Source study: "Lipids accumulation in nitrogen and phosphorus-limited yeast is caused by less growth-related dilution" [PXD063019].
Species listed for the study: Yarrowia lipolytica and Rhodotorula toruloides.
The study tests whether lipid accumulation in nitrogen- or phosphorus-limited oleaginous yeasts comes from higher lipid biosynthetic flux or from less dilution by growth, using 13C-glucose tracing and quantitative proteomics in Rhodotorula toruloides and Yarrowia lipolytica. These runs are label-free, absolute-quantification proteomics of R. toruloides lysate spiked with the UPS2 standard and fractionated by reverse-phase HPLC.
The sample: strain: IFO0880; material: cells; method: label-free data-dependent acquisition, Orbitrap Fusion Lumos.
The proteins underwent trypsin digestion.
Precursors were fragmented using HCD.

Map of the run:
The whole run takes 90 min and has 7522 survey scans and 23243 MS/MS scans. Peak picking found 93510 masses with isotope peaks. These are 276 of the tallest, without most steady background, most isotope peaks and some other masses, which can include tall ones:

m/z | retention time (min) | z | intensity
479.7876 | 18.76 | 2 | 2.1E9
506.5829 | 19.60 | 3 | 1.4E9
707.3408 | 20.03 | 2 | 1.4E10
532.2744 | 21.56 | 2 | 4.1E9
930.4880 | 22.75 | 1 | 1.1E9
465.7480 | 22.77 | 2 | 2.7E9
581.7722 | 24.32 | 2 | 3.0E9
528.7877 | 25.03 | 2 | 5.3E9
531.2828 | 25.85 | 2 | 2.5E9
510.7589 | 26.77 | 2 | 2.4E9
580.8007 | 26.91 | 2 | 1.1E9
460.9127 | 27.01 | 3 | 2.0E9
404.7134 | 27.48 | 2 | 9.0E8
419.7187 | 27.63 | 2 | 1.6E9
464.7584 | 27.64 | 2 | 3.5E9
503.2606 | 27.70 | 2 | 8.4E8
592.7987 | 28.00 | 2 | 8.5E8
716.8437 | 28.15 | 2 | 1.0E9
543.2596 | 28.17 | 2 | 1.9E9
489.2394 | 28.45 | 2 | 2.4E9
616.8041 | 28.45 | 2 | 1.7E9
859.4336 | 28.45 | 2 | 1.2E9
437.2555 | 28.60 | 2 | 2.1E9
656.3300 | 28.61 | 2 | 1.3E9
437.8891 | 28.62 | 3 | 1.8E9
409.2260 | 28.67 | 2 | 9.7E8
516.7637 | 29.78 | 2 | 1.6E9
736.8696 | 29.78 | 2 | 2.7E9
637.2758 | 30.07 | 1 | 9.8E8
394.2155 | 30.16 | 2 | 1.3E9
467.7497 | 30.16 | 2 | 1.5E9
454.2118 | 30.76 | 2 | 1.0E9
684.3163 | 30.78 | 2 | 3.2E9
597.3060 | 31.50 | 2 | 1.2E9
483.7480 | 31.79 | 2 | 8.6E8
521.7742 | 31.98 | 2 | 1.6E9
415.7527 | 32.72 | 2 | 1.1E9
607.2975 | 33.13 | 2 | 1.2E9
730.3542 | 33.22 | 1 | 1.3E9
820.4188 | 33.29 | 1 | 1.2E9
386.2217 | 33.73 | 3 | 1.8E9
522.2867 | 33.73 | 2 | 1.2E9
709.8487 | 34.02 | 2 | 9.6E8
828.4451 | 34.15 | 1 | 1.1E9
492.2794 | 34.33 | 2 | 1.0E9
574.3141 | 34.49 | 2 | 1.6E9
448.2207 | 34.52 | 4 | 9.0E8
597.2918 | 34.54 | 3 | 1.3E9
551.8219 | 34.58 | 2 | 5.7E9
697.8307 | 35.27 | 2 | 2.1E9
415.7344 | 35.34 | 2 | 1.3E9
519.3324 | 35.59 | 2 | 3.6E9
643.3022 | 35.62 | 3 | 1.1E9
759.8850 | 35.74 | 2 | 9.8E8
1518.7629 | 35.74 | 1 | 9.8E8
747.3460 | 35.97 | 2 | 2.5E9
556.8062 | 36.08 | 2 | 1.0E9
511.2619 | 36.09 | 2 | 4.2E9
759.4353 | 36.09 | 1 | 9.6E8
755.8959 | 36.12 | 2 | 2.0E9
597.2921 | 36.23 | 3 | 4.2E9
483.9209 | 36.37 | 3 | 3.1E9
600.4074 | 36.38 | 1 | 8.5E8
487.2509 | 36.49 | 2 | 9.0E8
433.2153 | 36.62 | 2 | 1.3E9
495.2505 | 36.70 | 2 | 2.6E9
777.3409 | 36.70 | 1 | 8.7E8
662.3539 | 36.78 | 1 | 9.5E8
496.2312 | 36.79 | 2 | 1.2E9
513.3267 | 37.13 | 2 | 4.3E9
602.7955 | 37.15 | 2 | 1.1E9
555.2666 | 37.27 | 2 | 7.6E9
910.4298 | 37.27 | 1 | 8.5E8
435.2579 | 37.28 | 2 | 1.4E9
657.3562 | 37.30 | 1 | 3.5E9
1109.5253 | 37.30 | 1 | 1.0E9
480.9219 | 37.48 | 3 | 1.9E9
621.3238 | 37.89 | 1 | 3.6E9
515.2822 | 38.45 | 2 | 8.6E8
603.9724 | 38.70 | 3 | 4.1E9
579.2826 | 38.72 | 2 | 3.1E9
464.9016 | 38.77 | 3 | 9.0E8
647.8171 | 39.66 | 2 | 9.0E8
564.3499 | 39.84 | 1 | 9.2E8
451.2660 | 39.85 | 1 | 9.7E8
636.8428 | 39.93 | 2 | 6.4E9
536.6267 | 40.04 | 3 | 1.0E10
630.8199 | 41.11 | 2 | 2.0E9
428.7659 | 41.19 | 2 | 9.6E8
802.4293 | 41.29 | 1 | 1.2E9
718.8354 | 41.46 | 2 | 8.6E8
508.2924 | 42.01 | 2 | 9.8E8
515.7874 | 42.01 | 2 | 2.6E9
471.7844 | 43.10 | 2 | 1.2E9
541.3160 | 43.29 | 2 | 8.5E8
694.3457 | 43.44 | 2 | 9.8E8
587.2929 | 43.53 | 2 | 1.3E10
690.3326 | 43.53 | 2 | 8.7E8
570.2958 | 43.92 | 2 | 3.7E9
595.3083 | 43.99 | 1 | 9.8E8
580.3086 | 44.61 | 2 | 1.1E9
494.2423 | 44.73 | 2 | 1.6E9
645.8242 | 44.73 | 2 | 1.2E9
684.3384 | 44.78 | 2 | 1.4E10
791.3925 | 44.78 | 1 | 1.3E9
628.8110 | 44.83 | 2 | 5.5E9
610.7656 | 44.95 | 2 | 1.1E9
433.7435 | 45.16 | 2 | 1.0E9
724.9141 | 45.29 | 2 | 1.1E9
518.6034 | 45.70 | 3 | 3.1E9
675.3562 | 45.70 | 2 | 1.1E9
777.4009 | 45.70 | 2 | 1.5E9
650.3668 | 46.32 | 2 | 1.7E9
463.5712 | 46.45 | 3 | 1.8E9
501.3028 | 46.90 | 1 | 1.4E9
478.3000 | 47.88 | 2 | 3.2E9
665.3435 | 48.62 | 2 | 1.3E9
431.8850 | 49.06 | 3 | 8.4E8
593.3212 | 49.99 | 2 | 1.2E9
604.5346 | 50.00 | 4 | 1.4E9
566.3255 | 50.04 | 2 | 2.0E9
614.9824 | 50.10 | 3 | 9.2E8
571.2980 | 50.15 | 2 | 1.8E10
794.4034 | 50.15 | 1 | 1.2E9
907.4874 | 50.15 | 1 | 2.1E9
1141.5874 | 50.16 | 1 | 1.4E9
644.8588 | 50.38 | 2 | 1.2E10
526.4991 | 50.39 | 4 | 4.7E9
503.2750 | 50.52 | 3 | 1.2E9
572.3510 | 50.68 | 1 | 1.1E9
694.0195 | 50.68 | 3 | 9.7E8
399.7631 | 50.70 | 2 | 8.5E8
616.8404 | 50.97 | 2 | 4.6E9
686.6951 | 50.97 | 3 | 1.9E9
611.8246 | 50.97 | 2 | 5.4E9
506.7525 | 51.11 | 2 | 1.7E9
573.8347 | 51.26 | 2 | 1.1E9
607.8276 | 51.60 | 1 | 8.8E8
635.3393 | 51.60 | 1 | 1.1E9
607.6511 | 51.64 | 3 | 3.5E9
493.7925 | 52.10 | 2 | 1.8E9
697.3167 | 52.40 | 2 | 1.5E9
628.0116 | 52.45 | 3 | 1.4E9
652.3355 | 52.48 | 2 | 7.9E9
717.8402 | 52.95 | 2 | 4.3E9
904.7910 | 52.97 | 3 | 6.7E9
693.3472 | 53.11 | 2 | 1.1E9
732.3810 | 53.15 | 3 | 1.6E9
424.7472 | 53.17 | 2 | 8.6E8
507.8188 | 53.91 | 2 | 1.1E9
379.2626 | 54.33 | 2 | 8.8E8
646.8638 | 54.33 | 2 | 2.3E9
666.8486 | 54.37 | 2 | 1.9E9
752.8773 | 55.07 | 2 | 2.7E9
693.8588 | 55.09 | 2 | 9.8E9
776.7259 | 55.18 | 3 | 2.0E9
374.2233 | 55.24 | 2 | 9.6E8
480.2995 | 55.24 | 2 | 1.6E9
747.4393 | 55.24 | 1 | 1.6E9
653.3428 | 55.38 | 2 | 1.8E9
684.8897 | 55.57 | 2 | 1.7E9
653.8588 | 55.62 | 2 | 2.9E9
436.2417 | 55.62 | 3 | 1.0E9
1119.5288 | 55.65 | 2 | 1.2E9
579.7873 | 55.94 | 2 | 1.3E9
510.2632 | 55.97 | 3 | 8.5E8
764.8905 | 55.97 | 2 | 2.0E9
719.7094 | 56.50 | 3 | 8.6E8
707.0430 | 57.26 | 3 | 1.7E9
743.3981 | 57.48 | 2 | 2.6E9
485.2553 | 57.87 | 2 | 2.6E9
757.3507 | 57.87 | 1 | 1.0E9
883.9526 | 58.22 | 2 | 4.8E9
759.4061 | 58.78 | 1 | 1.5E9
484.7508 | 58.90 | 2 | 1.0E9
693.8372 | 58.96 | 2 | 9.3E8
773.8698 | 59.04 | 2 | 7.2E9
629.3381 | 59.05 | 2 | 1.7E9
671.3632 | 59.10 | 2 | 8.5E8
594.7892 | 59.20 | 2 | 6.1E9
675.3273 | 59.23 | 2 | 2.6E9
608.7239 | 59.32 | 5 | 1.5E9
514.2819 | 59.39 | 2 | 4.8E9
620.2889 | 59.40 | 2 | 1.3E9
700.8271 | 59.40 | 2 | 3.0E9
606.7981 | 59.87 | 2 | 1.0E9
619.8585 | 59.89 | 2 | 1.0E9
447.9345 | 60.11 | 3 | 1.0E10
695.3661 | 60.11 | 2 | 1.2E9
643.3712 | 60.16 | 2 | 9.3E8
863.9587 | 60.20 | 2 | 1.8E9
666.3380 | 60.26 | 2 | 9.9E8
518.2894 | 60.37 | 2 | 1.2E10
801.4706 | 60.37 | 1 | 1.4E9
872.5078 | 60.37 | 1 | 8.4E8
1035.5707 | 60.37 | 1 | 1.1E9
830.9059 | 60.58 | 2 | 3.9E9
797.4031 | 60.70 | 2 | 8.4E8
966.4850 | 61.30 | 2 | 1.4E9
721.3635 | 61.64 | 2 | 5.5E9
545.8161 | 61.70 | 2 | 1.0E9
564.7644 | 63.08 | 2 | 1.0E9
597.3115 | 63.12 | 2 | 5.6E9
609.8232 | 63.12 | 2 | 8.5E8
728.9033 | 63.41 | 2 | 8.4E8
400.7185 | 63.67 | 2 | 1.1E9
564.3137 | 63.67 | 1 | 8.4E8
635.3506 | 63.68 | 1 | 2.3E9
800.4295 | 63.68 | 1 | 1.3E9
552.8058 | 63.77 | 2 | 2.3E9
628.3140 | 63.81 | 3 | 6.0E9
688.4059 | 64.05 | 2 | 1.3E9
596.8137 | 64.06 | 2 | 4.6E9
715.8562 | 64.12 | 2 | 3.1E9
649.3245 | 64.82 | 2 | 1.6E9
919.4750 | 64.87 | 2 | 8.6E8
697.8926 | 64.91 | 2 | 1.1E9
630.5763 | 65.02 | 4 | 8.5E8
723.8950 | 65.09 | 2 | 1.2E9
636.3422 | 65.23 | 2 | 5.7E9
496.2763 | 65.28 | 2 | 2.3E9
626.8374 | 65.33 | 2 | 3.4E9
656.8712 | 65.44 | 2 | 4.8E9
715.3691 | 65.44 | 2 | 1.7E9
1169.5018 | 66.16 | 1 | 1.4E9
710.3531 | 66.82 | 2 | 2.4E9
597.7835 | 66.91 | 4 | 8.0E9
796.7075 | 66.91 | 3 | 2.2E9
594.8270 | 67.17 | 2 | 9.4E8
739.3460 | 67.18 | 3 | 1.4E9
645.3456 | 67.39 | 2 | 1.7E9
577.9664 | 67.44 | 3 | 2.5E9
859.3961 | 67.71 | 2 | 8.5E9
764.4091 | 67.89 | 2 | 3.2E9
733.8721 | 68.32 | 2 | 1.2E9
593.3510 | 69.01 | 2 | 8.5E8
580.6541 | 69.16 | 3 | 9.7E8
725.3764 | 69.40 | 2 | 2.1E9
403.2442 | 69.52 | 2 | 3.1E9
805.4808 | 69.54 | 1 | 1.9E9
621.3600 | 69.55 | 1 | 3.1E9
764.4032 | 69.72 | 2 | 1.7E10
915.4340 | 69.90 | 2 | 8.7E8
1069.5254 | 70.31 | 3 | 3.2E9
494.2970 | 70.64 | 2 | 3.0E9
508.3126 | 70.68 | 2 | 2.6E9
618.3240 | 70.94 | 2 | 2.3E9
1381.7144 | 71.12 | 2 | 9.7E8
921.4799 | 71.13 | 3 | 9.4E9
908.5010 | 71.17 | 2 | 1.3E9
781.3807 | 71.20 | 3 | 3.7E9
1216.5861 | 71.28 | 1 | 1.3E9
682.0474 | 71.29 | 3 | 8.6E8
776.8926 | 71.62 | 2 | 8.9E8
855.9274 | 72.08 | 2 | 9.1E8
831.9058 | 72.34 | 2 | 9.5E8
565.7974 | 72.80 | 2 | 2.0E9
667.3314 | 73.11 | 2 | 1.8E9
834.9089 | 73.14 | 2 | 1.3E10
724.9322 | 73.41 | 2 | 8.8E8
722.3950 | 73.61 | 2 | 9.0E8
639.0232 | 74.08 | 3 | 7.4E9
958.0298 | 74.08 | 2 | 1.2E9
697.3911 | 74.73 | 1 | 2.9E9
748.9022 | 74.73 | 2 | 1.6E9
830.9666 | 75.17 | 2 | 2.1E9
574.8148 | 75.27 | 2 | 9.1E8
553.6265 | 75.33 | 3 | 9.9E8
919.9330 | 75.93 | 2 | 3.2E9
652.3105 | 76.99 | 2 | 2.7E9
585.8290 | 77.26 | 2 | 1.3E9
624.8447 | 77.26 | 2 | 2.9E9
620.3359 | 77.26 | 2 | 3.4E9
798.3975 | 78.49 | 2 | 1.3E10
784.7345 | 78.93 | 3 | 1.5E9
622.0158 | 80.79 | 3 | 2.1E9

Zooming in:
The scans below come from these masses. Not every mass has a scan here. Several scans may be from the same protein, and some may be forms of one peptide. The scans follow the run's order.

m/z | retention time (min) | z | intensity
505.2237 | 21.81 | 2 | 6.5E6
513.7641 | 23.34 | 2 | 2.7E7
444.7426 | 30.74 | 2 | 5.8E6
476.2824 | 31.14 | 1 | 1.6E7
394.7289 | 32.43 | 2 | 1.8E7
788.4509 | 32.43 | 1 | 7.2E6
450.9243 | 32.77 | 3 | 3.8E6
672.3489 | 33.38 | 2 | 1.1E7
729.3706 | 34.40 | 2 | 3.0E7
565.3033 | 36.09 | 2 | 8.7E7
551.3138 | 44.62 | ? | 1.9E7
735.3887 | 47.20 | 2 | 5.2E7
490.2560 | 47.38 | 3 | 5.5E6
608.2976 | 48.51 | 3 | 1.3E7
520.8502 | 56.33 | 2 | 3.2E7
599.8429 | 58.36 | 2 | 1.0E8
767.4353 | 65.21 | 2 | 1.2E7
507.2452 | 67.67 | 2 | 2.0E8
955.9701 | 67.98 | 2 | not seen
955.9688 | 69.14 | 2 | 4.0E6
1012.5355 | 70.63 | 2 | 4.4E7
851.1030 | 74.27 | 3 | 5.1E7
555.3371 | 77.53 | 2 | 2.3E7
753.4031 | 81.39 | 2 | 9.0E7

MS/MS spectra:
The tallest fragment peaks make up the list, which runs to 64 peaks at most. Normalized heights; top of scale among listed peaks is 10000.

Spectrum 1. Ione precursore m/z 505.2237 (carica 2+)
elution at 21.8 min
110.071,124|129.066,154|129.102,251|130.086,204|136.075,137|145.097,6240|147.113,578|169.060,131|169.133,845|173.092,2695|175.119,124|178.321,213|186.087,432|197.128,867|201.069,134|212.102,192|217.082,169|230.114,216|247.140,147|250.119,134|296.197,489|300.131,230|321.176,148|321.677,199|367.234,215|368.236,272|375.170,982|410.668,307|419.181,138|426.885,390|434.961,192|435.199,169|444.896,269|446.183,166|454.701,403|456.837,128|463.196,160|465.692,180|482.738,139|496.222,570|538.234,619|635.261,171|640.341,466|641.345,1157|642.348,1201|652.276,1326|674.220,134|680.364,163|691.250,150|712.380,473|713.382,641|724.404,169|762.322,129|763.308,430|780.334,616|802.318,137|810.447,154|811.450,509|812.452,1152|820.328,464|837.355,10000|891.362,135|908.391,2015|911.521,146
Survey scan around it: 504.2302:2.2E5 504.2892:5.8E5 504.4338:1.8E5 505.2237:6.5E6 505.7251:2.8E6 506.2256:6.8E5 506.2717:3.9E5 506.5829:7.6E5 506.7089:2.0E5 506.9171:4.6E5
First choice: TAGQNYC[Nethylmaleimide]K, 0.99
Protein: Endoplasmic oxidoreductin 1 (FGENESH: predicted gene_2.61, A0A0K3CCY4)
Fragment assignments: {"y6+": 837.36, "a2+": 145.10, "b2+": 173.09, "y7+": 908.39, "y4+": 652.28, "y2+": 375.17, "y3+": 538.23, "y5+": 780.33, "y1+": 147.11, "p-H2O++": 496.22, "y6-NH3+": 820.33, "int GQ": 186.09, "y5-NH3+": 763.31, "y7++": 454.70, "y6-NH3++": 410.67, "y1-H2O+": 129.10, "int GQN": 300.13, "b3+": 230.11, "y1-NH3+": 130.09, "b3-H2O+": 212.10, "y7-NH3++": 446.18, "int GQNY": 463.20, "int AG": 129.07, "y6++": 419.18, "imm(Y)": 136.08, "y7-NH3+": 891.36}

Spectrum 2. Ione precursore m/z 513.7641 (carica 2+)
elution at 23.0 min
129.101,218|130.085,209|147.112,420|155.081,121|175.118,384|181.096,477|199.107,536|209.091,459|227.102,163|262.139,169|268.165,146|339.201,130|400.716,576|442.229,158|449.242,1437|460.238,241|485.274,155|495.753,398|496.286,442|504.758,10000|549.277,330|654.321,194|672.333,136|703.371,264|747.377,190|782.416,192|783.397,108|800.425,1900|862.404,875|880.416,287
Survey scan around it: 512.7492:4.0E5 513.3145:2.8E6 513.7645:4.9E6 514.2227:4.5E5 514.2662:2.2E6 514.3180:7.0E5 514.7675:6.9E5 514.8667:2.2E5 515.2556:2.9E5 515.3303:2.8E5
First choice: EPPPTRSDK, 0.85
Protein: BY PROTMAP: gi|472587306|gb|EMS24805.1| DUF625 domain protein [Rhodosporidium toruloides NP11] gi|647401233|emb|CDR47330.1| RHTO0S14e02234g1_1 [Rhodosporidium toruloides] (FGENESH: predicted gene_2.593, A0A0K3C9I4)
Fragment assignments: {"p-H2O++": 504.76, "y7+": 800.43, "y8++": 449.24, "b8-H2O+": 862.40, "y7++": 400.72, "a2+": 199.11, "b2-H2O+": 209.09, "y1+": 147.11, "b8+": 880.42, "y6+": 703.37, "y1-H2O+": 129.10, "y1-NH3+": 130.09, "int PPTRSD": 654.32, "y7-H2O+": 782.42, "b7-H2O+": 747.38, "y2+": 262.14, "b2+": 227.10, "y7-NH3+": 783.40}

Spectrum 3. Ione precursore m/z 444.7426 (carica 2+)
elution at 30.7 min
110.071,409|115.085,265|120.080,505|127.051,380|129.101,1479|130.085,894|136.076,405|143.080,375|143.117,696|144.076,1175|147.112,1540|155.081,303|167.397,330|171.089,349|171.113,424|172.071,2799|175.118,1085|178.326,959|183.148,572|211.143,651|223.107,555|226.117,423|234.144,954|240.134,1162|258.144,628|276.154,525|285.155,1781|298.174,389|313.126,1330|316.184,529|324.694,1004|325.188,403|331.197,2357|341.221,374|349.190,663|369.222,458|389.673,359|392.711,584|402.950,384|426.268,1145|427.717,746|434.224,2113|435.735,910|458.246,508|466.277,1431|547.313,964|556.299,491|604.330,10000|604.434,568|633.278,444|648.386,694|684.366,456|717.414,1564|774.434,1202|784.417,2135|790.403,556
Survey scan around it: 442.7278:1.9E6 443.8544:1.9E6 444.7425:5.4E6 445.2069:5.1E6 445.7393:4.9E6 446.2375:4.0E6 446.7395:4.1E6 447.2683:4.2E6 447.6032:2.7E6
First choice: NGLGLSAEK, 0.99
Protein: BY PROTMAP: gi|342319282|gb|EGU11231.1| Metallopeptidase MepB [Rhodotorula glutinis ATCC 204091] (FGENESH: predicted gene_1.795, A0A0K3C5I1)
Fragment assignments: {"y6+": 604.33, "b2+": 172.07, "y4+": 434.22, "b3+": 285.16, "y7+": 717.41, "y1+": 147.11, "y1-H2O+": 129.10, "y8+": 774.43, "a2+": 144.08, "y5+": 547.31, "p-H2O++": 435.74, "y1-NH3+": 130.09, "int GL-CO": 143.12, "y2-H2O+": 258.14, "y2+": 276.15, "int GL": 171.11}

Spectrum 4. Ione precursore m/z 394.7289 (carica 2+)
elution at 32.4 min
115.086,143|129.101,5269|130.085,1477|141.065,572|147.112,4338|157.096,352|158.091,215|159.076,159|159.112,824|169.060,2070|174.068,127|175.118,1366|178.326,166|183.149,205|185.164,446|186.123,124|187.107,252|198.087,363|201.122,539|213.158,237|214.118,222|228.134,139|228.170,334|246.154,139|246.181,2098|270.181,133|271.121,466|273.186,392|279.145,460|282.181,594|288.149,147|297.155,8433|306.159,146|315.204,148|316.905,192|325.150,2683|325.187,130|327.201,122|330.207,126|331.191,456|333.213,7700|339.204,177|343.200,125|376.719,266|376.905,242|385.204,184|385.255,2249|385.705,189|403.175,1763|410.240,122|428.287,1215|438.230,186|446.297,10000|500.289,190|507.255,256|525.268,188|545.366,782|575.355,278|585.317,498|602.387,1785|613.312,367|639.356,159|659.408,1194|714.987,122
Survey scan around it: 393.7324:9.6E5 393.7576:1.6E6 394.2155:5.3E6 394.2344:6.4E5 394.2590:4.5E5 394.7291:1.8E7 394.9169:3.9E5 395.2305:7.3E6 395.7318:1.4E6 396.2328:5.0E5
First choice: EGGVLSVK, 0.99
Protein: RHTO0S08e04874g1_1 (RHTO0S_08e04874g, A0A061B1C2)
Fragment assignments: {"y4+": 446.30, "y3+": 333.21, "y1-H2O+": 129.10, "y1+": 147.11, "b4-H2O+": 325.15, "y2+": 246.18, "b2-H2O+": 169.06, "y6+": 602.39, "y1-NH3+": 130.09, "y4-H2O+": 428.29, "y7+": 659.41, "int SV-CO": 159.11, "y5+": 545.37, "int LS": 201.12, "int VL-CO": 185.16, "y5++": 273.19, "int GV": 157.10, "y2-H2O+": 228.17, "int SV": 187.11, "int VL": 213.16, "int GGV": 214.12, "b6-H2O+": 525.27, "b5-H2O+": 438.23, "a2+": 159.08, "y3-H2O+": 315.20, "int GVL": 270.18, "y7++": 330.21, "int GGVL": 327.20}

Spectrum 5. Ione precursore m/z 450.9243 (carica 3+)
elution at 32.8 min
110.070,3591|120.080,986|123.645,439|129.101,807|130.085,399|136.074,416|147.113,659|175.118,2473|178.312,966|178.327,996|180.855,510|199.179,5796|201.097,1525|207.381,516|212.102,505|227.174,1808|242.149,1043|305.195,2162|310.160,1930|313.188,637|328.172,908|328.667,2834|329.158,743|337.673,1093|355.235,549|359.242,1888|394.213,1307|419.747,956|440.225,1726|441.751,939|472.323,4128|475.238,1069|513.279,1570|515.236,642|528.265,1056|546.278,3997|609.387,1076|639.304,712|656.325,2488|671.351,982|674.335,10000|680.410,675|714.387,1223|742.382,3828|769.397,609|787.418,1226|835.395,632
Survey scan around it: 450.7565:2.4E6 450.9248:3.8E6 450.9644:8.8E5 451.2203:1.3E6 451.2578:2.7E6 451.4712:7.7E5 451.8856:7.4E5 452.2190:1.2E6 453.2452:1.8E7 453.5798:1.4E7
First choice: RQIDASAHLLAR, 0.99
Protein: Sec20-domain containing protein (AAT19DRAFT_14587, A0A2T0A899)
Fragment assignments: {"y4+": 472.32, "b7+": 742.38, "imm(H)": 110.07, "y1+": 175.12, "y5++": 305.20, "y3+": 359.24, "b8++": 440.23, "b4+": 513.28, "a7+": 714.39, "y5+": 609.39, "b6+": 671.35, "y8++": 419.75, "y6+": 680.41}

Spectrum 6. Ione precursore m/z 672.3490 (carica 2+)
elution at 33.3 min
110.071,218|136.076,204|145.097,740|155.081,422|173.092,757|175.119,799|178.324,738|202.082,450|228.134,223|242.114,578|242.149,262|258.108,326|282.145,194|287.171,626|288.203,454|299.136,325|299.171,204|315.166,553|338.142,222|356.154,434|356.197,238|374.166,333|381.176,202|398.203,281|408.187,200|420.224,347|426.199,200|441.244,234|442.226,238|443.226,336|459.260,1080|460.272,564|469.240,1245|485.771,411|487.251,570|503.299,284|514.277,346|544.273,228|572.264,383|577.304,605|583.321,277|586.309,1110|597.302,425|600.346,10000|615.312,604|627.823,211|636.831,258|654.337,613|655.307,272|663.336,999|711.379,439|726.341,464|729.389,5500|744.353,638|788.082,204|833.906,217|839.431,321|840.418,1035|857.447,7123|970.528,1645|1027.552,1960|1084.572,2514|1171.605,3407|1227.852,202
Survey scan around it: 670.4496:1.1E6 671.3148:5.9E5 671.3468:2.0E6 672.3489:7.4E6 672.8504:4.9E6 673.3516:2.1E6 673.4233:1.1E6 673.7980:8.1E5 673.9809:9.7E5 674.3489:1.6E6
First choice: ATSGGLQEPSQIR, 0.99
Protein: Importin subunit alpha (FGENESH: predicted gene_4.230, A0A0K3CCF3)
Fragment assignments: {"y5+": 600.35, "y7+": 857.45, "y6+": 729.39, "y11+": 1171.61, "y10+": 1084.57, "y9+": 1027.55, "y8+": 970.53, "b6-H2O+": 469.24, "y11++": 586.31, "y7-NH3+": 840.42, "y1+": 175.12, "b2+": 173.09, "a2+": 145.10, "b8+": 744.35, "y11-H2O++": 577.30, "b7+": 615.31, "b3-H2O+": 242.11, "b6+": 487.25, "int SGGL": 315.17, "b8-H2O+": 726.34, "y2+": 288.20, "int SGG": 202.08, "y6-H2O+": 711.38, "b5-H2O+": 356.15, "b7-H2O+": 597.30, "b2-H2O+": 155.08, "y8++": 485.77, "y7-H2O++": 420.22, "y9++": 514.28, "b5+": 374.17, "int QE": 258.11, "b4-H2O+": 299.14, "y7-H2O+": 839.43, "y4+": 503.30, "y5-NH3+": 583.32, "int LQ": 242.15, "y12++": 636.83, "y6-H2O++": 356.20, "int GGL": 228.13, "y12-H2O++": 627.82, "int GLQ": 299.17}

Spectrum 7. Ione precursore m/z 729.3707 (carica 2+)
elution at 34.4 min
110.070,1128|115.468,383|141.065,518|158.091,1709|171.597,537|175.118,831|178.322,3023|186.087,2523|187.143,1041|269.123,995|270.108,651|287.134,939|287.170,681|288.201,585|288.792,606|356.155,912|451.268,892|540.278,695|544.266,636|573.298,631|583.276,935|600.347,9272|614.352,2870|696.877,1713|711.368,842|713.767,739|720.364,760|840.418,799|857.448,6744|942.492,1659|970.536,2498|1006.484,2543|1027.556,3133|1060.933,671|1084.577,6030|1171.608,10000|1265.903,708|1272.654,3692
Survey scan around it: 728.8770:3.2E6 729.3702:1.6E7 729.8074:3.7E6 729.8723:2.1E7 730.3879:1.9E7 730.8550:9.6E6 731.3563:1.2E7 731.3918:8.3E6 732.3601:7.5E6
Relative to scan 6, this peptide measures about 114.04 Da heavier. Shared peaks include that scan's y1+, y2+, y5+, y7+, y8+, y9+, y10+ and y11+. Shifted by that mass: scan 6's b2+ to 287.13 (b3+ here).
First choice: NATSGGLQEPSQIR, 0.99
Protein: Importin subunit alpha (FGENESH: predicted gene_4.230, A0A0K3CCF3)
Fragment assignments: {"y11+": 1171.61, "y5+": 600.35, "y7+": 857.45, "y10+": 1084.58, "y12+": 1272.65, "y9+": 1027.56, "b2+": 186.09, "y8+": 970.54, "a2+": 158.09, "b3-H2O+": 269.12, "b3+": 287.13, "b7-H2O+": 583.28, "b4-H2O+": 356.16, "y6-H2O+": 711.37, "y1+": 175.12, "y7-NH3+": 840.42, "p-H2O++": 720.36, "b3-NH3+": 270.11, "y2+": 288.20}

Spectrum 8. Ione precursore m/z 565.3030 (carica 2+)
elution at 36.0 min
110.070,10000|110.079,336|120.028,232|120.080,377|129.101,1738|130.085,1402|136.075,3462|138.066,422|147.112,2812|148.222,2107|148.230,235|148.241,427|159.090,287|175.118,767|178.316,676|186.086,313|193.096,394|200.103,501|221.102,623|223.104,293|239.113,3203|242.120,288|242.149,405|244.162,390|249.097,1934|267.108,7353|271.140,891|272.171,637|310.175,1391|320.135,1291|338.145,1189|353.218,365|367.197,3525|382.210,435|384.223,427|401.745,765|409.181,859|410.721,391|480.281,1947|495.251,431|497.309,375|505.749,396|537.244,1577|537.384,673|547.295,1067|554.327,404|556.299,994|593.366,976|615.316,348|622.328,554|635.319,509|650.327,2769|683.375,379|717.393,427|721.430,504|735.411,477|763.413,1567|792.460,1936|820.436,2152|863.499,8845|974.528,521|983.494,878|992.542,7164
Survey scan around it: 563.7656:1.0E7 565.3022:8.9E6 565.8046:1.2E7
First choice: HEAAQLLGYK, 0.99
Protein: BY PROTMAP: gi|342319282|gb|EGU11231.1| Metallopeptidase MepB [Rhodotorula glutinis ATCC 204091] (FGENESH: predicted gene_1.795, A0A0K3C5I1)
Fragment assignments: {"imm(H)": 110.07, "y8+": 863.50, "b2+": 267.11, "y9+": 992.54, "y3+": 367.20, "imm(Y)": 136.08, "a2+": 239.11, "y1+": 147.11, "b6+": 650.33, "b8+": 820.44, "y4+": 480.28, "y7+": 792.46, "b2-H2O+": 249.10, "y1-H2O+": 129.10, "b5+": 537.24, "b7+": 763.41, "y1-NH3+": 130.09, "y2+": 310.18, "b3-H2O+": 320.14, "b3+": 338.15, "p-H2O++": 556.30, "y5+": 593.37, "int AAQ": 271.14, "b9+": 983.49, "b4+": 409.18, "a6+": 622.33, "y9-H2O+": 974.53, "y6+": 721.43, "int AQ": 200.10, "a7+": 735.41, "b7++": 382.21, "int AAQL": 384.22, "int QL": 242.15, "b8++": 410.72}

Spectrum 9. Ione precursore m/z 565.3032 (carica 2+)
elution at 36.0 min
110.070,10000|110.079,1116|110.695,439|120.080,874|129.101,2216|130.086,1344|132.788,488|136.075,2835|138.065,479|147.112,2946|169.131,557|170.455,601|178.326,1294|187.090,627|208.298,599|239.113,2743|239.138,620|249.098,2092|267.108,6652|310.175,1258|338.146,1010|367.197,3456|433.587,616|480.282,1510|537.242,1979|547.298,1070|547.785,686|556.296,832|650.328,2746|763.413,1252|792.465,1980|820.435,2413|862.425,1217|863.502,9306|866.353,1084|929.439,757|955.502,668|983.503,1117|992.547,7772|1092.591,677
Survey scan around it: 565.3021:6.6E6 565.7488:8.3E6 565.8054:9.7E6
Same precursor as scan 8 and at about the same time. Shared peaks include scan 8's b9+, y1+, y2+, y3+, y4+, y7+, y8+ and y9+.
First choice: HEAAQLLGYK, 0.99
Protein: BY PROTMAP: gi|342319282|gb|EGU11231.1| Metallopeptidase MepB [Rhodotorula glutinis ATCC 204091] (FGENESH: predicted gene_1.795, A0A0K3C5I1)
Fragment assignments: {"imm(H)": 110.07, "y8+": 863.50, "y9+": 992.55, "b2+": 267.11, "y3+": 367.20, "y1+": 147.11, "imm(Y)": 136.08, "b6+": 650.33, "a2+": 239.11, "b8+": 820.44, "y1-H2O+": 129.10, "b2-H2O+": 249.10, "y7+": 792.47, "b5+": 537.24, "y4+": 480.28, "y1-NH3+": 130.09, "y2+": 310.18, "b7+": 763.41, "b9+": 983.50, "b3+": 338.15, "p-H2O++": 556.30, "a9+": 955.50}

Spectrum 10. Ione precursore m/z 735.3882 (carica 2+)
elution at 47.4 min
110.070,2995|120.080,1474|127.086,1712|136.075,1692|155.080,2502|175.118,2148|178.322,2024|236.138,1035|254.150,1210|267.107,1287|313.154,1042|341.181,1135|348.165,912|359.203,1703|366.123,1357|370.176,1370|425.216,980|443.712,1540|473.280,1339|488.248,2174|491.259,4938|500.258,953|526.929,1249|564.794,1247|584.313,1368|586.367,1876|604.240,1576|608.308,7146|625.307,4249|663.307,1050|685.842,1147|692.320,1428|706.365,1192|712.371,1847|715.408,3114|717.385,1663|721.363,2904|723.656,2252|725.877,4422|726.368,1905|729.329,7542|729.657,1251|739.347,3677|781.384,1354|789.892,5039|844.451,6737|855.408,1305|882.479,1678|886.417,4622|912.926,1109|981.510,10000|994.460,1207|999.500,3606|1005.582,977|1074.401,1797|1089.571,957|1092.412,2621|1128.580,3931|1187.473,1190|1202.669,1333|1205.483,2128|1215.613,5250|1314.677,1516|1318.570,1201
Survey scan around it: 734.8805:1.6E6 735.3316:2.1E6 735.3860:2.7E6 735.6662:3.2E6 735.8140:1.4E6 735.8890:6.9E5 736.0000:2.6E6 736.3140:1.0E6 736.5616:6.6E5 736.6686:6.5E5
First choice: GPVSFHEELAAGVR selected as M+1, 0.90
Protein: Sec20-domain containing protein (AAT19DRAFT_14587, A0A2T0A899)
Fragment assignments: {"y9+": 981.51, "y11++": 608.31, "y8+": 844.45, "y11+": 1215.61, "y9++": 491.26, "p-H2O++": 725.88, "b6+": 625.31, "y10+": 1128.58, "y7+": 715.41, "imm(H)": 110.07, "b2+": 155.08, "b5+": 488.25, "y1+": 175.12, "p-NH3++": 726.37, "y6+": 586.37, "a2+": 127.09, "y12+": 1314.68, "imm(F)": 120.08, "y5+": 473.28, "int HE": 267.11, "y10++": 564.79, "b3+": 254.15, "y13++": 706.37, "b4+": 341.18, "b3-H2O+": 236.14}

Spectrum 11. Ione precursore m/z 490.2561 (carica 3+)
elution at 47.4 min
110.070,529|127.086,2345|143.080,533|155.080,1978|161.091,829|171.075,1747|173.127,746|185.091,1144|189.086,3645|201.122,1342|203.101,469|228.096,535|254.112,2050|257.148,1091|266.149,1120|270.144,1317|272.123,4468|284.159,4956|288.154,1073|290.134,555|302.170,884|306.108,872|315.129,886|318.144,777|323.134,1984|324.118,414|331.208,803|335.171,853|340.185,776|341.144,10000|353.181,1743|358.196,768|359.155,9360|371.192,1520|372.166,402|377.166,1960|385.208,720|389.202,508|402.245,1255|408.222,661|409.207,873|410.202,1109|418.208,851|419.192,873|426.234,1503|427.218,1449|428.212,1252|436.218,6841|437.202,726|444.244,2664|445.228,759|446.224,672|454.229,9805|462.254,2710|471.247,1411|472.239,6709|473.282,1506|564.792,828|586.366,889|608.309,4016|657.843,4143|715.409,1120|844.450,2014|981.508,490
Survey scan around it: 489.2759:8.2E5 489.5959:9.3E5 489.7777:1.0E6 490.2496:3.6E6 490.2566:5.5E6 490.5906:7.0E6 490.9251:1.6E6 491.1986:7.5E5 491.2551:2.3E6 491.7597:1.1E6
First choice: GPVSFHEELAAGVR, 0.99
Protein: Sec20-domain containing protein (AAT19DRAFT_14587, A0A2T0A899)
Fragment assignments: {"y12++": 657.84, "y11++": 608.31, "a2+": 127.09, "y8+": 844.45, "b2+": 155.08, "y5+": 473.28, "y13+++": 471.25, "y4+": 402.25, "y7+": 715.41, "y6+": 586.37, "y10++": 564.79, "y3+": 331.21, "imm(H)": 110.07, "y9+": 981.51}

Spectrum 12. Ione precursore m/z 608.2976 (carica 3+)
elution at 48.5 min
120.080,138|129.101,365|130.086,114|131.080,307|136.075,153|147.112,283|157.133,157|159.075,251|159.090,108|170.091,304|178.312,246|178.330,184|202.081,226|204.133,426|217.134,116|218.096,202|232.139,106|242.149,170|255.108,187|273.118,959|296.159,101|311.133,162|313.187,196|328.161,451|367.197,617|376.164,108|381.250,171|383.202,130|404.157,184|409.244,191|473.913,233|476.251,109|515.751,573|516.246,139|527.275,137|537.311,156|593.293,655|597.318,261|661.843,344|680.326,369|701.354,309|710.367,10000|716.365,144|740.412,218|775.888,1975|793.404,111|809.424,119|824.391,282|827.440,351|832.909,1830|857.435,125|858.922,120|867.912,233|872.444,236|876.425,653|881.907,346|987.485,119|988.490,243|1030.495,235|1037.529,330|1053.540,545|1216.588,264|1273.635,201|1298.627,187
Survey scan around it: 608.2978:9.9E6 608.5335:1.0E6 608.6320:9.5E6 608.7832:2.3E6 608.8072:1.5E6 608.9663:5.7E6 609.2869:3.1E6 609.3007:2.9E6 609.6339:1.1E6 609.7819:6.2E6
First choice: ASNMPERPFLSPEYGK, 0.99
Protein: BY PROTMAP: gi|342320511|gb|EGU12451.1| Proteophosphoglycan ppg4 [Rhodotorula glutinis ATCC 204091] (FGENESH: predicted gene_7.175, A0A0K3CDX0)
Fragment assignments: {"y12++": 710.37, "y13++": 775.89, "y14++": 832.91, "b3+": 273.12, "y5+": 593.29, "y15++": 876.43, "y3+": 367.20, "b9++": 515.75, "y2+": 204.13, "y6+": 680.33, "y1-H2O+": 129.10, "y11++": 661.84, "y9+": 1037.53, "y12-H2O++": 701.35, "a2+": 131.08, "y1+": 147.11, "y14-NH3++": 824.39, "y10++": 597.32, "b2+": 159.08, "b9+": 1030.50, "y15-NH3++": 867.91, "int SN": 202.08, "int PERPFL": 740.41, "b3-H2O+": 255.11, "b4+": 404.16, "imm(Y)": 136.08, "imm(F)": 120.08, "int PER": 383.20, "y1-NH3+": 130.09, "y7+": 793.40, "a4+": 376.16}

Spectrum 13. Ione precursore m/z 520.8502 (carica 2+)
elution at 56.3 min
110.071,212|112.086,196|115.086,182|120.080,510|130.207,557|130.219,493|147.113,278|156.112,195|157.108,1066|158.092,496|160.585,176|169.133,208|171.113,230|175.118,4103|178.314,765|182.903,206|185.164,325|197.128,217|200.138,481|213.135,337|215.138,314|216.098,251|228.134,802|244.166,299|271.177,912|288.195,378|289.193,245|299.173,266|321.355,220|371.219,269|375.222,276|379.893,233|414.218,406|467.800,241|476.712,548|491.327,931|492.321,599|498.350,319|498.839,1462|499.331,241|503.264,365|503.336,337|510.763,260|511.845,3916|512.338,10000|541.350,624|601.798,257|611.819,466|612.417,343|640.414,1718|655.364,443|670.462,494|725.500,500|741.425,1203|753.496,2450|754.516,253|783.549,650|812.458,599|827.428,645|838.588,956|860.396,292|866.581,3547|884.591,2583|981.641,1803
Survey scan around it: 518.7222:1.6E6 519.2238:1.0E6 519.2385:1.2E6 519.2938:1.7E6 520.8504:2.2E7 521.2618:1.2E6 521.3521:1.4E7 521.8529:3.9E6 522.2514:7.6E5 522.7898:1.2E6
First choice: RTLGLVILR, 0.99
Protein: Sm protein B (AAT19DRAFT_9599, A0A2T0A2P0)
Fragment assignments: {"p-NH3++": 512.34, "y1+": 175.12, "p-H2O++": 511.85, "b8+": 866.58, "y8+": 884.59, "b7+": 753.50, "b6+": 640.41, "y1-H2O+": 157.11, "a8+": 838.59, "b5++": 271.18, "y7+": 783.55, "b5+": 541.35, "a7+": 725.50, "y1-NH3+": 158.09, "y6+": 670.46, "a6+": 612.42, "int TL": 215.14, "int LG": 171.11, "int TL-H2O": 197.13, "imm(R-NH3)": 112.09}

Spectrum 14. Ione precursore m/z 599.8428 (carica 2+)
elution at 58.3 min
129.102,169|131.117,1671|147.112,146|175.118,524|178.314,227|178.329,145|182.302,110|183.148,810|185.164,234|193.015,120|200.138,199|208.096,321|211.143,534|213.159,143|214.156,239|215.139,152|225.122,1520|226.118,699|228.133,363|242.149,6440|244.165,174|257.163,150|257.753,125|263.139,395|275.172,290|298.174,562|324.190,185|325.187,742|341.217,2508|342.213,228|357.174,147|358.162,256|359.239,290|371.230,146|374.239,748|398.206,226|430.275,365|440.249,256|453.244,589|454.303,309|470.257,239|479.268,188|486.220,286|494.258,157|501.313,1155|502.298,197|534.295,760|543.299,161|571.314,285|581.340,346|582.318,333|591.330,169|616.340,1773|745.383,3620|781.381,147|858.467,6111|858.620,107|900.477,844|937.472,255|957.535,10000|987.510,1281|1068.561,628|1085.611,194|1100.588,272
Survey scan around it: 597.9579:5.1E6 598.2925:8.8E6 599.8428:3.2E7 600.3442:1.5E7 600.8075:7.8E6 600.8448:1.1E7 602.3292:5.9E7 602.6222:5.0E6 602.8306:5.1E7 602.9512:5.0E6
First choice: LQVLEDAAAIR, 0.99
Protein: BY PROTMAP: gi|472587306|gb|EMS24805.1| DUF625 domain protein [Rhodosporidium toruloides NP11] gi|647401233|emb|CDR47330.1| RHTO0S14e02234g1_1 [Rhodosporidium toruloides] (FGENESH: predicted gene_2.593, A0A0K3C9I4)
Fragment assignments: {"y9+": 957.54, "b2+": 242.15, "y8+": 858.47, "y7+": 745.38, "b3+": 341.22, "y6+": 616.34, "b2-NH3+": 225.12, "y5+": 501.31, "y10-H2O++": 534.30, "y10-NH3+": 1068.56, "y1+": 175.12, "y4+": 430.28, "int QV": 228.13, "b4+": 454.30, "y3+": 359.24, "int LED": 358.16, "int QVLE": 470.26, "a2+": 214.16, "int VL-CO": 185.16, "y3-NH3+": 342.21, "int QV-CO": 200.14, "y9++": 479.27, "b3-NH3+": 324.19, "p-NH3++": 591.33, "y10++": 543.30, "int VL": 213.16}

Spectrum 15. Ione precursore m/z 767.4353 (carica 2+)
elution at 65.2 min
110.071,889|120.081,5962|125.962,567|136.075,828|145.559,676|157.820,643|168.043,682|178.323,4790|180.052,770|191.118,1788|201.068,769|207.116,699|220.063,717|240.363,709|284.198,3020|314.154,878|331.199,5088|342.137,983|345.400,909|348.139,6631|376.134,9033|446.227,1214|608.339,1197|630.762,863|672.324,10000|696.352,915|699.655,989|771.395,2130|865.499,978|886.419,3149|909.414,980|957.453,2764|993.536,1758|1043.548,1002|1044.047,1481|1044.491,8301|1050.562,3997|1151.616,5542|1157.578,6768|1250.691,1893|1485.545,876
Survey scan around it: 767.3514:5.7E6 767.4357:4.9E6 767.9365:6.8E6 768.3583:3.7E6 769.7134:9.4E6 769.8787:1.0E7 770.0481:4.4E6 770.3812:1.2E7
First choice: VAIVTGGASGIGFASVK, 0.90
Protein: BY PROTMAP: gi|472584702|gb|EMS22288.1| 3-alpha(Or 20-beta)-hydroxysteroid dehydrogenase [Rhodosporidium toruloides NP11] gi|647399191|emb|CDR43724.1| RHTO0S08e04940g1_1 [Rhodosporidium toruloides] (FGENESH: predicted gene_5.455, A0A0K3CBB9)
Fragment assignments: {"imm(F)": 120.08, "y13+": 1151.62, "y12+": 1050.56, "b3+": 284.20, "y14+": 1250.69, "y11+": 993.54, "y6+": 608.34}
Likely interfering peptide: FC[Nethylmaleimide]ISADVPEDPSK (2+, m/z 766.85): y3+ 331.20, b2+ 376.13, y4+ 446.23, y6+ 672.32, y7+ 771.40, y8+ 886.42, y9+ 957.45, y10+ 1044.49, y11+ 1157.58

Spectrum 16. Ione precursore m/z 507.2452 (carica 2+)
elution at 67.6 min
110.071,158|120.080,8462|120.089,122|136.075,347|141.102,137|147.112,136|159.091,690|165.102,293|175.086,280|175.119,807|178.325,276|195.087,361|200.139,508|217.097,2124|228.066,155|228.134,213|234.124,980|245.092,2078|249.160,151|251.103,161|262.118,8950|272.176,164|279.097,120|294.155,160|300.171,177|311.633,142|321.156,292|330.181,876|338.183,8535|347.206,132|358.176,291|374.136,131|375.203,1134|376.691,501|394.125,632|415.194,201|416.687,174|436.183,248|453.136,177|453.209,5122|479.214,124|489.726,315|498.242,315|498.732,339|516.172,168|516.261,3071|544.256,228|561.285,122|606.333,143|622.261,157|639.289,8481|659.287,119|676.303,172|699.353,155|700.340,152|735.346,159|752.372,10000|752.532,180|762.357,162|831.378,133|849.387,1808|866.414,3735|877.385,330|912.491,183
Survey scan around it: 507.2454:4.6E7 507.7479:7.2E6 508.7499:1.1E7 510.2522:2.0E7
First choice: FNLWDYR, 0.99
Protein: BY PROTMAP: gi|342319282|gb|EGU11231.1| Metallopeptidase MepB [Rhodotorula glutinis ATCC 204091] (FGENESH: predicted gene_1.795, A0A0K3C5I1)
Fragment assignments: {"y5+": 752.37, "b2+": 262.12, "y2+": 338.18, "y4+": 639.29, "imm(F)": 120.08, "y3+": 453.21, "y6+": 866.41, "b2-NH3+": 245.09, "y6-NH3+": 849.39, "b3+": 375.20, "a2+": 234.12, "y1+": 175.12, "imm(W)": 159.09, "int NL-CO": 200.14, "y5++": 376.69, "imm(Y)": 136.08, "p-NH3++": 498.73, "p-H2O++": 498.24, "y2-NH3+": 321.16, "b3-NH3+": 358.18, "y3-NH3+": 436.18, "b4-NH3+": 544.26, "int NL": 228.13, "int LW": 300.17, "b5+": 676.30, "int LW-CO": 272.18, "int DY-CO": 251.10, "y5-NH3+": 735.35, "y4-NH3+": 622.26, "y4-NH3++": 311.63, "a3+": 347.21, "b4+": 561.29, "int DY": 279.10, "b5-NH3+": 659.29}

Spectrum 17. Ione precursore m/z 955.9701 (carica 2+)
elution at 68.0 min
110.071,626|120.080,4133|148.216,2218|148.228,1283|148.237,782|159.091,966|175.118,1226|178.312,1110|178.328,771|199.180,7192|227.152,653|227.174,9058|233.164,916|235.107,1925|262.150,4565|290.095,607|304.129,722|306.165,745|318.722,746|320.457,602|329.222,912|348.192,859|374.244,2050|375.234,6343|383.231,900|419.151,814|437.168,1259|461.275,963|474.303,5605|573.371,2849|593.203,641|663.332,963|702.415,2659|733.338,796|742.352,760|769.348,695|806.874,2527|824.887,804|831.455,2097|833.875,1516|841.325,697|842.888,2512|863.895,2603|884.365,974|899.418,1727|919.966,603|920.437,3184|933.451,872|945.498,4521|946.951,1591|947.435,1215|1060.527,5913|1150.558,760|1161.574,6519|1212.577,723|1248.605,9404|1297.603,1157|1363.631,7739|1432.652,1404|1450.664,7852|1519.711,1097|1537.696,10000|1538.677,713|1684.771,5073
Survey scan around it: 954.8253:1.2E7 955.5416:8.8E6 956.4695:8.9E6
First choice: LLFSSDSTDNEEVVLSR, 0.99
Protein: Endoplasmic oxidoreductin 1 (FGENESH: predicted gene_2.61, A0A0K3CCY4)
Fragment assignments: {"y14+": 1537.70, "y11+": 1248.61, "b2+": 227.17, "y13+": 1450.66, "y12+": 1363.63, "a2+": 199.18, "y10+": 1161.57, "y3+": 375.23, "y9+": 1060.53, "y4+": 474.30, "y15+": 1684.77, "y2+": 262.15, "y8+": 945.50, "imm(F)": 120.08, "y5+": 573.37, "y6+": 702.42, "y15++": 842.89, "y7+": 831.46, "b3+": 374.24, "int FS": 235.11, "y15-H2O++": 833.88, "y13-H2O+": 1432.65, "int FSSD": 437.17, "y1+": 175.12, "b6+": 663.33, "b4+": 461.28, "int LFS": 348.19, "y14++": 769.35}

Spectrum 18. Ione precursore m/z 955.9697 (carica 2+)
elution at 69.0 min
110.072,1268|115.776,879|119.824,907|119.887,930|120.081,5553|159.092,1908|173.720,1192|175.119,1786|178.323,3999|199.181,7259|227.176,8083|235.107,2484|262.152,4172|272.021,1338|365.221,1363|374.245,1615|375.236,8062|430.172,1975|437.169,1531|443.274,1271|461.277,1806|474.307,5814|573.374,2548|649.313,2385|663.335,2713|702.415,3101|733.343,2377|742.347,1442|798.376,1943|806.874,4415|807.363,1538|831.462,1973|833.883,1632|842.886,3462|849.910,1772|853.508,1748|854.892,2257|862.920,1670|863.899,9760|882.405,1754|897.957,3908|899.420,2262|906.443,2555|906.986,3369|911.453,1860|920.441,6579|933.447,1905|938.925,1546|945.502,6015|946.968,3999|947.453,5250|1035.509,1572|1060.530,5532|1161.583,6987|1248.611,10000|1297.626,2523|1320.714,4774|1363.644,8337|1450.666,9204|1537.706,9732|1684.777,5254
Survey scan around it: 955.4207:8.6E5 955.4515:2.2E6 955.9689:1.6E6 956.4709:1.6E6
The same precursor as scan 17. Shared peaks include scan 17's y9+, y10+, y11+, y12+, y13+, y14+, y15+ and y15++.
First choice: LLFSSDSTDNEEVVLSR, 0.99
Protein: Endoplasmic oxidoreductin 1 (FGENESH: predicted gene_2.61, A0A0K3CCY4)
Fragment assignments: {"y11+": 1248.61, "y14+": 1537.71, "y13+": 1450.67, "y12+": 1363.64, "b2+": 227.18, "y3+": 375.24, "a2+": 199.18, "y10+": 1161.58, "y8+": 945.50, "y4+": 474.31, "imm(F)": 120.08, "y9+": 1060.53, "y15+": 1684.78, "p-NH3++": 947.45, "y2+": 262.15, "p-H2O++": 946.97, "y15++": 842.89, "y6+": 702.42, "b6+": 663.34, "y5+": 573.37, "int FS": 235.11, "y16++": 899.42, "y7+": 831.46, "b4+": 461.28, "y1+": 175.12, "y15-H2O++": 833.88, "b3+": 374.25, "int FSSD": 437.17, "b4-H2O+": 443.27}

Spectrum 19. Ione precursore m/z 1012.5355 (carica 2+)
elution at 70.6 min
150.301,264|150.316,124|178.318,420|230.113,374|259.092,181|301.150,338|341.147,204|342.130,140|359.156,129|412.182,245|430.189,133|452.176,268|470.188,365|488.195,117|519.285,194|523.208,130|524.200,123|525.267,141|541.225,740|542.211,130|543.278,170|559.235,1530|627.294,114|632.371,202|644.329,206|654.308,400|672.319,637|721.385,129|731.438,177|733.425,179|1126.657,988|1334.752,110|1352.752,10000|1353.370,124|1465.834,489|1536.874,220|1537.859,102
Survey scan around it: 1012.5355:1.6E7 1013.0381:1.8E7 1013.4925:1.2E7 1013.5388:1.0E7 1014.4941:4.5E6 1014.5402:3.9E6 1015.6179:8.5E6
First choice: EETQAIPEPNAIVIGTVSR, 0.90
Protein: RHTO0S08e04874g1_1 (RHTO0S_08e04874g, A0A061B1C2)
Fragment assignments: {"y13+": 1352.75, "b5+": 559.24, "y11+": 1126.66, "b5-H2O+": 541.23, "b6+": 672.32, "y14+": 1465.83, "b6-H2O+": 654.31, "int TQ": 230.11, "b4-H2O+": 470.19, "int TQA": 301.15, "int EPNA": 412.18, "y15+": 1536.87, "a6+": 644.33, "int EPN": 341.15, "y6+": 632.37, "y5+": 519.29, "b2+": 259.09, "y14++": 733.43, "y7+": 731.44, "b3-H2O+": 342.13, "b5-NH3+": 542.21, "int ETQ": 359.16, "b4+": 488.20, "y13-H2O+": 1334.75}

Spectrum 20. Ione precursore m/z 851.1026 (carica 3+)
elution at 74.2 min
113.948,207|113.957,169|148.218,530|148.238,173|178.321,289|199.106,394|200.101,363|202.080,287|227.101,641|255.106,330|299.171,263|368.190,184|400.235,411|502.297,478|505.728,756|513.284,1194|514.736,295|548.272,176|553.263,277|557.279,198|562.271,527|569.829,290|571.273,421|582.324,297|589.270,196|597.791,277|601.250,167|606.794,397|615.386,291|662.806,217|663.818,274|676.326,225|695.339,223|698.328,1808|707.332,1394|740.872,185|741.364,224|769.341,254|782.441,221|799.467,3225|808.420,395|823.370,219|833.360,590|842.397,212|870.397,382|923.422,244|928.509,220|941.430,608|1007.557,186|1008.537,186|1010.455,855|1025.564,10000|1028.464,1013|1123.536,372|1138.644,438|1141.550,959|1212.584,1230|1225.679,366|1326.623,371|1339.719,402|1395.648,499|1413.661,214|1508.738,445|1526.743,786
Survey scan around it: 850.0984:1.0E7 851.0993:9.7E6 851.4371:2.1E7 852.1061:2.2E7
First choice: AFGMHGPATASLANSLPEPSLGNIAK, 0.99
Protein: BY PROTMAP: gi|472587306|gb|EMS24805.1| DUF625 domain protein [Rhodosporidium toruloides NP11] gi|647401233|emb|CDR47330.1| RHTO0S14e02234g1_1 [Rhodosporidium toruloides] (FGENESH: predicted gene_2.593, A0A0K3C9I4)
Fragment assignments: {"y10+": 1025.56, "y8+": 799.47, "b15-H2O++": 698.33, "b15++": 707.33, "b13+": 1212.58, "y10++": 513.28, "b11+": 1028.46, "b12+": 1141.55, "b11-H2O+": 1010.46, "b16+": 1526.74, "b11-H2O++": 505.73, "int PE": 227.10, "b10+": 941.43, "b12-H2O++": 562.27, "b15-H2O+": 1395.65, "y5+": 502.30, "b16-H2O+": 1508.74, "y11+": 1138.64, "b12++": 571.27, "y8++": 400.24, "y13+": 1339.72, "b13++": 606.79, "int PE-CO": 199.11, "b9+": 870.40, "b12-H2O+": 1123.54, "b14+": 1326.62, "y12+": 1225.68, "int PSLGNI": 582.32, "b11++": 514.74, "y6+": 615.39, "y11++": 569.83, "int NS": 202.08, "b13-H2O++": 597.79, "b14++": 663.82, "int LAN": 299.17, "b8+": 769.34, "b10-H2O+": 923.42, "y8-NH3+": 782.44, "y9+": 928.51, "b15+": 1413.66, "a9+": 842.40, "y10-H2O+": 1007.56, "y10-NH3+": 1008.54, "b6+": 601.25}

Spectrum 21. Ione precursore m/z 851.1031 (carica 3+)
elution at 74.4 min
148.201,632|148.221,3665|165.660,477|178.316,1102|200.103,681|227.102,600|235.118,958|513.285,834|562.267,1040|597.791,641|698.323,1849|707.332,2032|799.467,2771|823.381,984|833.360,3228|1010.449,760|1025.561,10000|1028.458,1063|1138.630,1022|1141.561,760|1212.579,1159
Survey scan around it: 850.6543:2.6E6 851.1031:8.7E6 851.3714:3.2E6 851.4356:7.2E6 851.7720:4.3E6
The same precursor as scan 20 and at about the same time. Recurring here: that scan's b11+, b13+, b15++, y8+, y10+, y10++ and y11+.
First choice: AFGMHGPATASLANSLPEPSLGNIAK, 0.60
Protein: BY PROTMAP: gi|472587306|gb|EMS24805.1| DUF625 domain protein [Rhodosporidium toruloides NP11] gi|647401233|emb|CDR47330.1| RHTO0S14e02234g1_1 [Rhodosporidium toruloides] (FGENESH: predicted gene_2.593, A0A0K3C9I4), if the peptide is right
Fragment assignments: {"y10+": 1025.56, "y8+": 799.47, "b15++": 707.33, "b15-H2O++": 698.32, "b13+": 1212.58, "b11+": 1028.46, "b12-H2O++": 562.27, "y11+": 1138.63, "y10++": 513.29, "b11-H2O+": 1010.45, "b13-H2O++": 597.79, "int PE": 227.10}

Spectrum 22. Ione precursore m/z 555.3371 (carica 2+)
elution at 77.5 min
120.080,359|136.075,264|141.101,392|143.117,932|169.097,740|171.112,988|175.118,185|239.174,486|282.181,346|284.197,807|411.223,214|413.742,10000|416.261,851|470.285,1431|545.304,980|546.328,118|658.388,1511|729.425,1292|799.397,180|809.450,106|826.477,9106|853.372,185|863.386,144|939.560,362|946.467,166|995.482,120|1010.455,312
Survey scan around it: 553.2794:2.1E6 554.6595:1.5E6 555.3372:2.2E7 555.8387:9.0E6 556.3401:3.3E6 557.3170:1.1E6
First choice: GLLPALEGALR, 0.99
Protein: BY PROTMAP: gi|472587306|gb|EMS24805.1| DUF625 domain protein [Rhodosporidium toruloides NP11] gi|647401233|emb|CDR47330.1| RHTO0S14e02234g1_1 [Rhodosporidium toruloides] (FGENESH: predicted gene_2.593, A0A0K3C9I4)
Fragment assignments: {"y8++": 413.74, "y8+": 826.48, "y6+": 658.39, "y9++": 470.29, "y7+": 729.43, "b2+": 171.11, "y5+": 545.30, "a2+": 143.12, "y4+": 416.26, "b3+": 284.20, "int PA": 169.10, "int PA-CO": 141.10, "y9+": 939.56, "int LPA": 282.18, "int PALE": 411.22, "y1+": 175.12, "p-H2O++": 546.33, "y8-NH3+": 809.45}

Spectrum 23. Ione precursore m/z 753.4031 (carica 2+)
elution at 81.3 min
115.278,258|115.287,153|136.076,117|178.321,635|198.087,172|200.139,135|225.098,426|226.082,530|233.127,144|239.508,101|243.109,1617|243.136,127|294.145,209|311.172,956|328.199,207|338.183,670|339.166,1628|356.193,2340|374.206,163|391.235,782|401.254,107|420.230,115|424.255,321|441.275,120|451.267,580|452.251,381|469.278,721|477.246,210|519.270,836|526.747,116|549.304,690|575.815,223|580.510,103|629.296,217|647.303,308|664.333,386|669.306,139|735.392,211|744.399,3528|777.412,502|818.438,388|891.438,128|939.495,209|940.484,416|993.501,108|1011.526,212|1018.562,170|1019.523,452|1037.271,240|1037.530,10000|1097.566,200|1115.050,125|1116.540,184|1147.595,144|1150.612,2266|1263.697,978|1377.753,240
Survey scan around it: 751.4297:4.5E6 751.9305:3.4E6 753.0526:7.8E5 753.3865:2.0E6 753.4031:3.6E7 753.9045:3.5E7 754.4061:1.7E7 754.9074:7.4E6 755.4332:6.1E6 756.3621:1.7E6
First choice: QNILPYLDGTPFK, 0.65; alternatively QNILPYIDGTPFK, 0.35
Protein: RHTO0S15e02696g1_1 (RHTO0S_15e02696g, A0A061BD09)
Fragment assignments (top candidate): {"y9+": 1037.53, "p-H2O++": 744.40, "b3+": 356.19, "y10+": 1150.61, "b3-NH3+": 339.17, "b2+": 243.11, "y11+": 1263.70, "y9++": 519.27, "y3+": 391.24, "b4+": 469.28, "y5+": 549.30, "b3-H2O+": 338.18, "b4-H2O+": 451.27, "b2-NH3+": 226.08, "y7+": 777.41, "y9-H2O+": 1019.52, "b2-H2O+": 225.10, "y8+": 940.48, "y6+": 664.33, "b4-NH3+": 452.25, "y6-NH3+": 647.30, "y12+": 1377.75, "y10++": 575.82, "b8-H2O+": 939.50, "a3+": 328.20, "b10-H2O+": 1097.57, "y3-NH3+": 374.21, "imm(Y)": 136.08}

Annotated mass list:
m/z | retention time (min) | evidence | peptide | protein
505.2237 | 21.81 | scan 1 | TAGQNYC[Nethylmaleimide]K | Endoplasmic oxidoreductin 1 (A0A0K3CCY4)
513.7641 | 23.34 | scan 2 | EPPPTRSDK | BY PROTMAP: gi|472587306|gb|EMS24805.1| DUF625 domain protein [Rhodosporidium toruloides NP11] gi|647401233|emb|CDR47330.1| RHTO0S14e02234g1_1 [Rhodosporidium toruloides] (A0A0K3C9I4)
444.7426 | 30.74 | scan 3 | NGLGLSAEK | BY PROTMAP: gi|342319282|gb|EGU11231.1| Metallopeptidase MepB [Rhodotorula glutinis ATCC 204091] (A0A0K3C5I1)
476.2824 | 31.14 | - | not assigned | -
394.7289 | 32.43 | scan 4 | EGGVLSVK | RHTO0S08e04874g1_1 (A0A061B1C2)
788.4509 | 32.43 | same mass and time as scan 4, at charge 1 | EGGVLSVK | RHTO0S08e04874g1_1 (A0A061B1C2)
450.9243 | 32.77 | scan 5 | RQIDASAHLLAR | Sec20-domain containing protein (A0A2T0A899)
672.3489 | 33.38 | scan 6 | ATSGGLQEPSQIR | Importin subunit alpha (A0A0K3CCF3)
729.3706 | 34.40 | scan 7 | NATSGGLQEPSQIR | Importin subunit alpha (A0A0K3CCF3)
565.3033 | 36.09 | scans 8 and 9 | HEAAQLLGYK | BY PROTMAP: gi|342319282|gb|EGU11231.1| Metallopeptidase MepB [Rhodotorula glutinis ATCC 204091] (A0A0K3C5I1)
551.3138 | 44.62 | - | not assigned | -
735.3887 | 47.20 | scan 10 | GPVSFHEELAAGVR selected as M+1 | Sec20-domain containing protein (A0A2T0A899)
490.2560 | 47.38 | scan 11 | GPVSFHEELAAGVR | Sec20-domain containing protein (A0A2T0A899)
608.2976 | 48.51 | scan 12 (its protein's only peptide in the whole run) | ASNMPERPFLSPEYGK | BY PROTMAP: gi|342320511|gb|EGU12451.1| Proteophosphoglycan ppg4 [Rhodotorula glutinis ATCC 204091] (A0A0K3CDX0) (rests on one peptide)
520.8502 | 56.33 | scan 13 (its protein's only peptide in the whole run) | RTLGLVILR | Sm protein B (A0A2T0A2P0) (rests on one peptide)
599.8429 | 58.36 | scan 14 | LQVLEDAAAIR | BY PROTMAP: gi|472587306|gb|EMS24805.1| DUF625 domain protein [Rhodosporidium toruloides NP11] gi|647401233|emb|CDR47330.1| RHTO0S14e02234g1_1 [Rhodosporidium toruloides] (A0A0K3C9I4)
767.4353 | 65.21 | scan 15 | VAIVTGGASGIGFASVK | BY PROTMAP: gi|472584702|gb|EMS22288.1| 3-alpha(Or 20-beta)-hydroxysteroid dehydrogenase [Rhodosporidium toruloides NP11] gi|647399191|emb|CDR43724.1| RHTO0S08e04940g1_1 [Rhodosporidium toruloides] (A0A0K3CBB9)
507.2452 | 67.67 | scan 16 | FNLWDYR | BY PROTMAP: gi|342319282|gb|EGU11231.1| Metallopeptidase MepB [Rhodotorula glutinis ATCC 204091] (A0A0K3C5I1)
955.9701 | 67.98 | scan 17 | LLFSSDSTDNEEVVLSR | Endoplasmic oxidoreductin 1 (A0A0K3CCY4)
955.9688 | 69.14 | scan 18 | LLFSSDSTDNEEVVLSR | Endoplasmic oxidoreductin 1 (A0A0K3CCY4)
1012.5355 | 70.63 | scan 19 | EETQAIPEPNAIVIGTVSR | RHTO0S08e04874g1_1 (A0A061B1C2)
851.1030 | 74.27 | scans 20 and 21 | AFGMHGPATASLANSLPEPSLGNIAK | BY PROTMAP: gi|472587306|gb|EMS24805.1| DUF625 domain protein [Rhodosporidium toruloides NP11] gi|647401233|emb|CDR47330.1| RHTO0S14e02234g1_1 [Rhodosporidium toruloides] (A0A0K3C9I4)
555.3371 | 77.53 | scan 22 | GLLPALEGALR | BY PROTMAP: gi|472587306|gb|EMS24805.1| DUF625 domain protein [Rhodosporidium toruloides NP11] gi|647401233|emb|CDR47330.1| RHTO0S14e02234g1_1 [Rhodosporidium toruloides] (A0A0K3C9I4)
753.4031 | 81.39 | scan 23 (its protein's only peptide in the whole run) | QNILPYLDGTPFK (I or L uncertain) | RHTO0S15e02696g1_1 (A0A061BD09) (rests on one peptide)

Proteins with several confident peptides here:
- Scans 1, 17 and 18: 2 peptides of Endoplasmic oxidoreductin 1 (FGENESH: predicted gene_2.61, A0A0K3CCY4). These scans cover residues 56-63 and 439-455 of its 566 residues.
- Scans 2, 14, 20 and 22: 4 peptides of BY PROTMAP: gi|472587306|gb|EMS24805.1| DUF625 domain protein [Rhodosporidium toruloides NP11] gi|647401233|emb|CDR47330.1| RHTO0S14e02234g1_1 [Rhodosporidium toruloides] (FGENESH: predicted gene_2.593, A0A0K3C9I4). These scans cover residues 401-426, 696-706, 731-741 and 1145-1153 of its 1395 residues. Scan 21 may belong here too.
- Scans 3, 8, 9 and 16: 3 peptides of BY PROTMAP: gi|342319282|gb|EGU11231.1| Metallopeptidase MepB [Rhodotorula glutinis ATCC 204091] (FGENESH: predicted gene_1.795, A0A0K3C5I1). These scans cover residues 210-218, 324-333 and 392-398 of its 1268 residues.
- Scans 4 and 19: 2 peptides of RHTO0S08e04874g1_1 (RHTO0S_08e04874g, A0A061B1C2). These scans cover residues 44-51 and 54-72 of its 184 residues.
- Scans 5, 10 and 11: 2 peptides of Sec20-domain containing protein (AAT19DRAFT_14587, A0A2T0A899). These scans cover residues 53-66 and 122-133 of its 312 residues.
- Scans 6 and 7: 2 peptides of Importin subunit alpha (FGENESH: predicted gene_4.230, A0A0K3CCF3). These scans cover residues 392-405 of its 530 residues.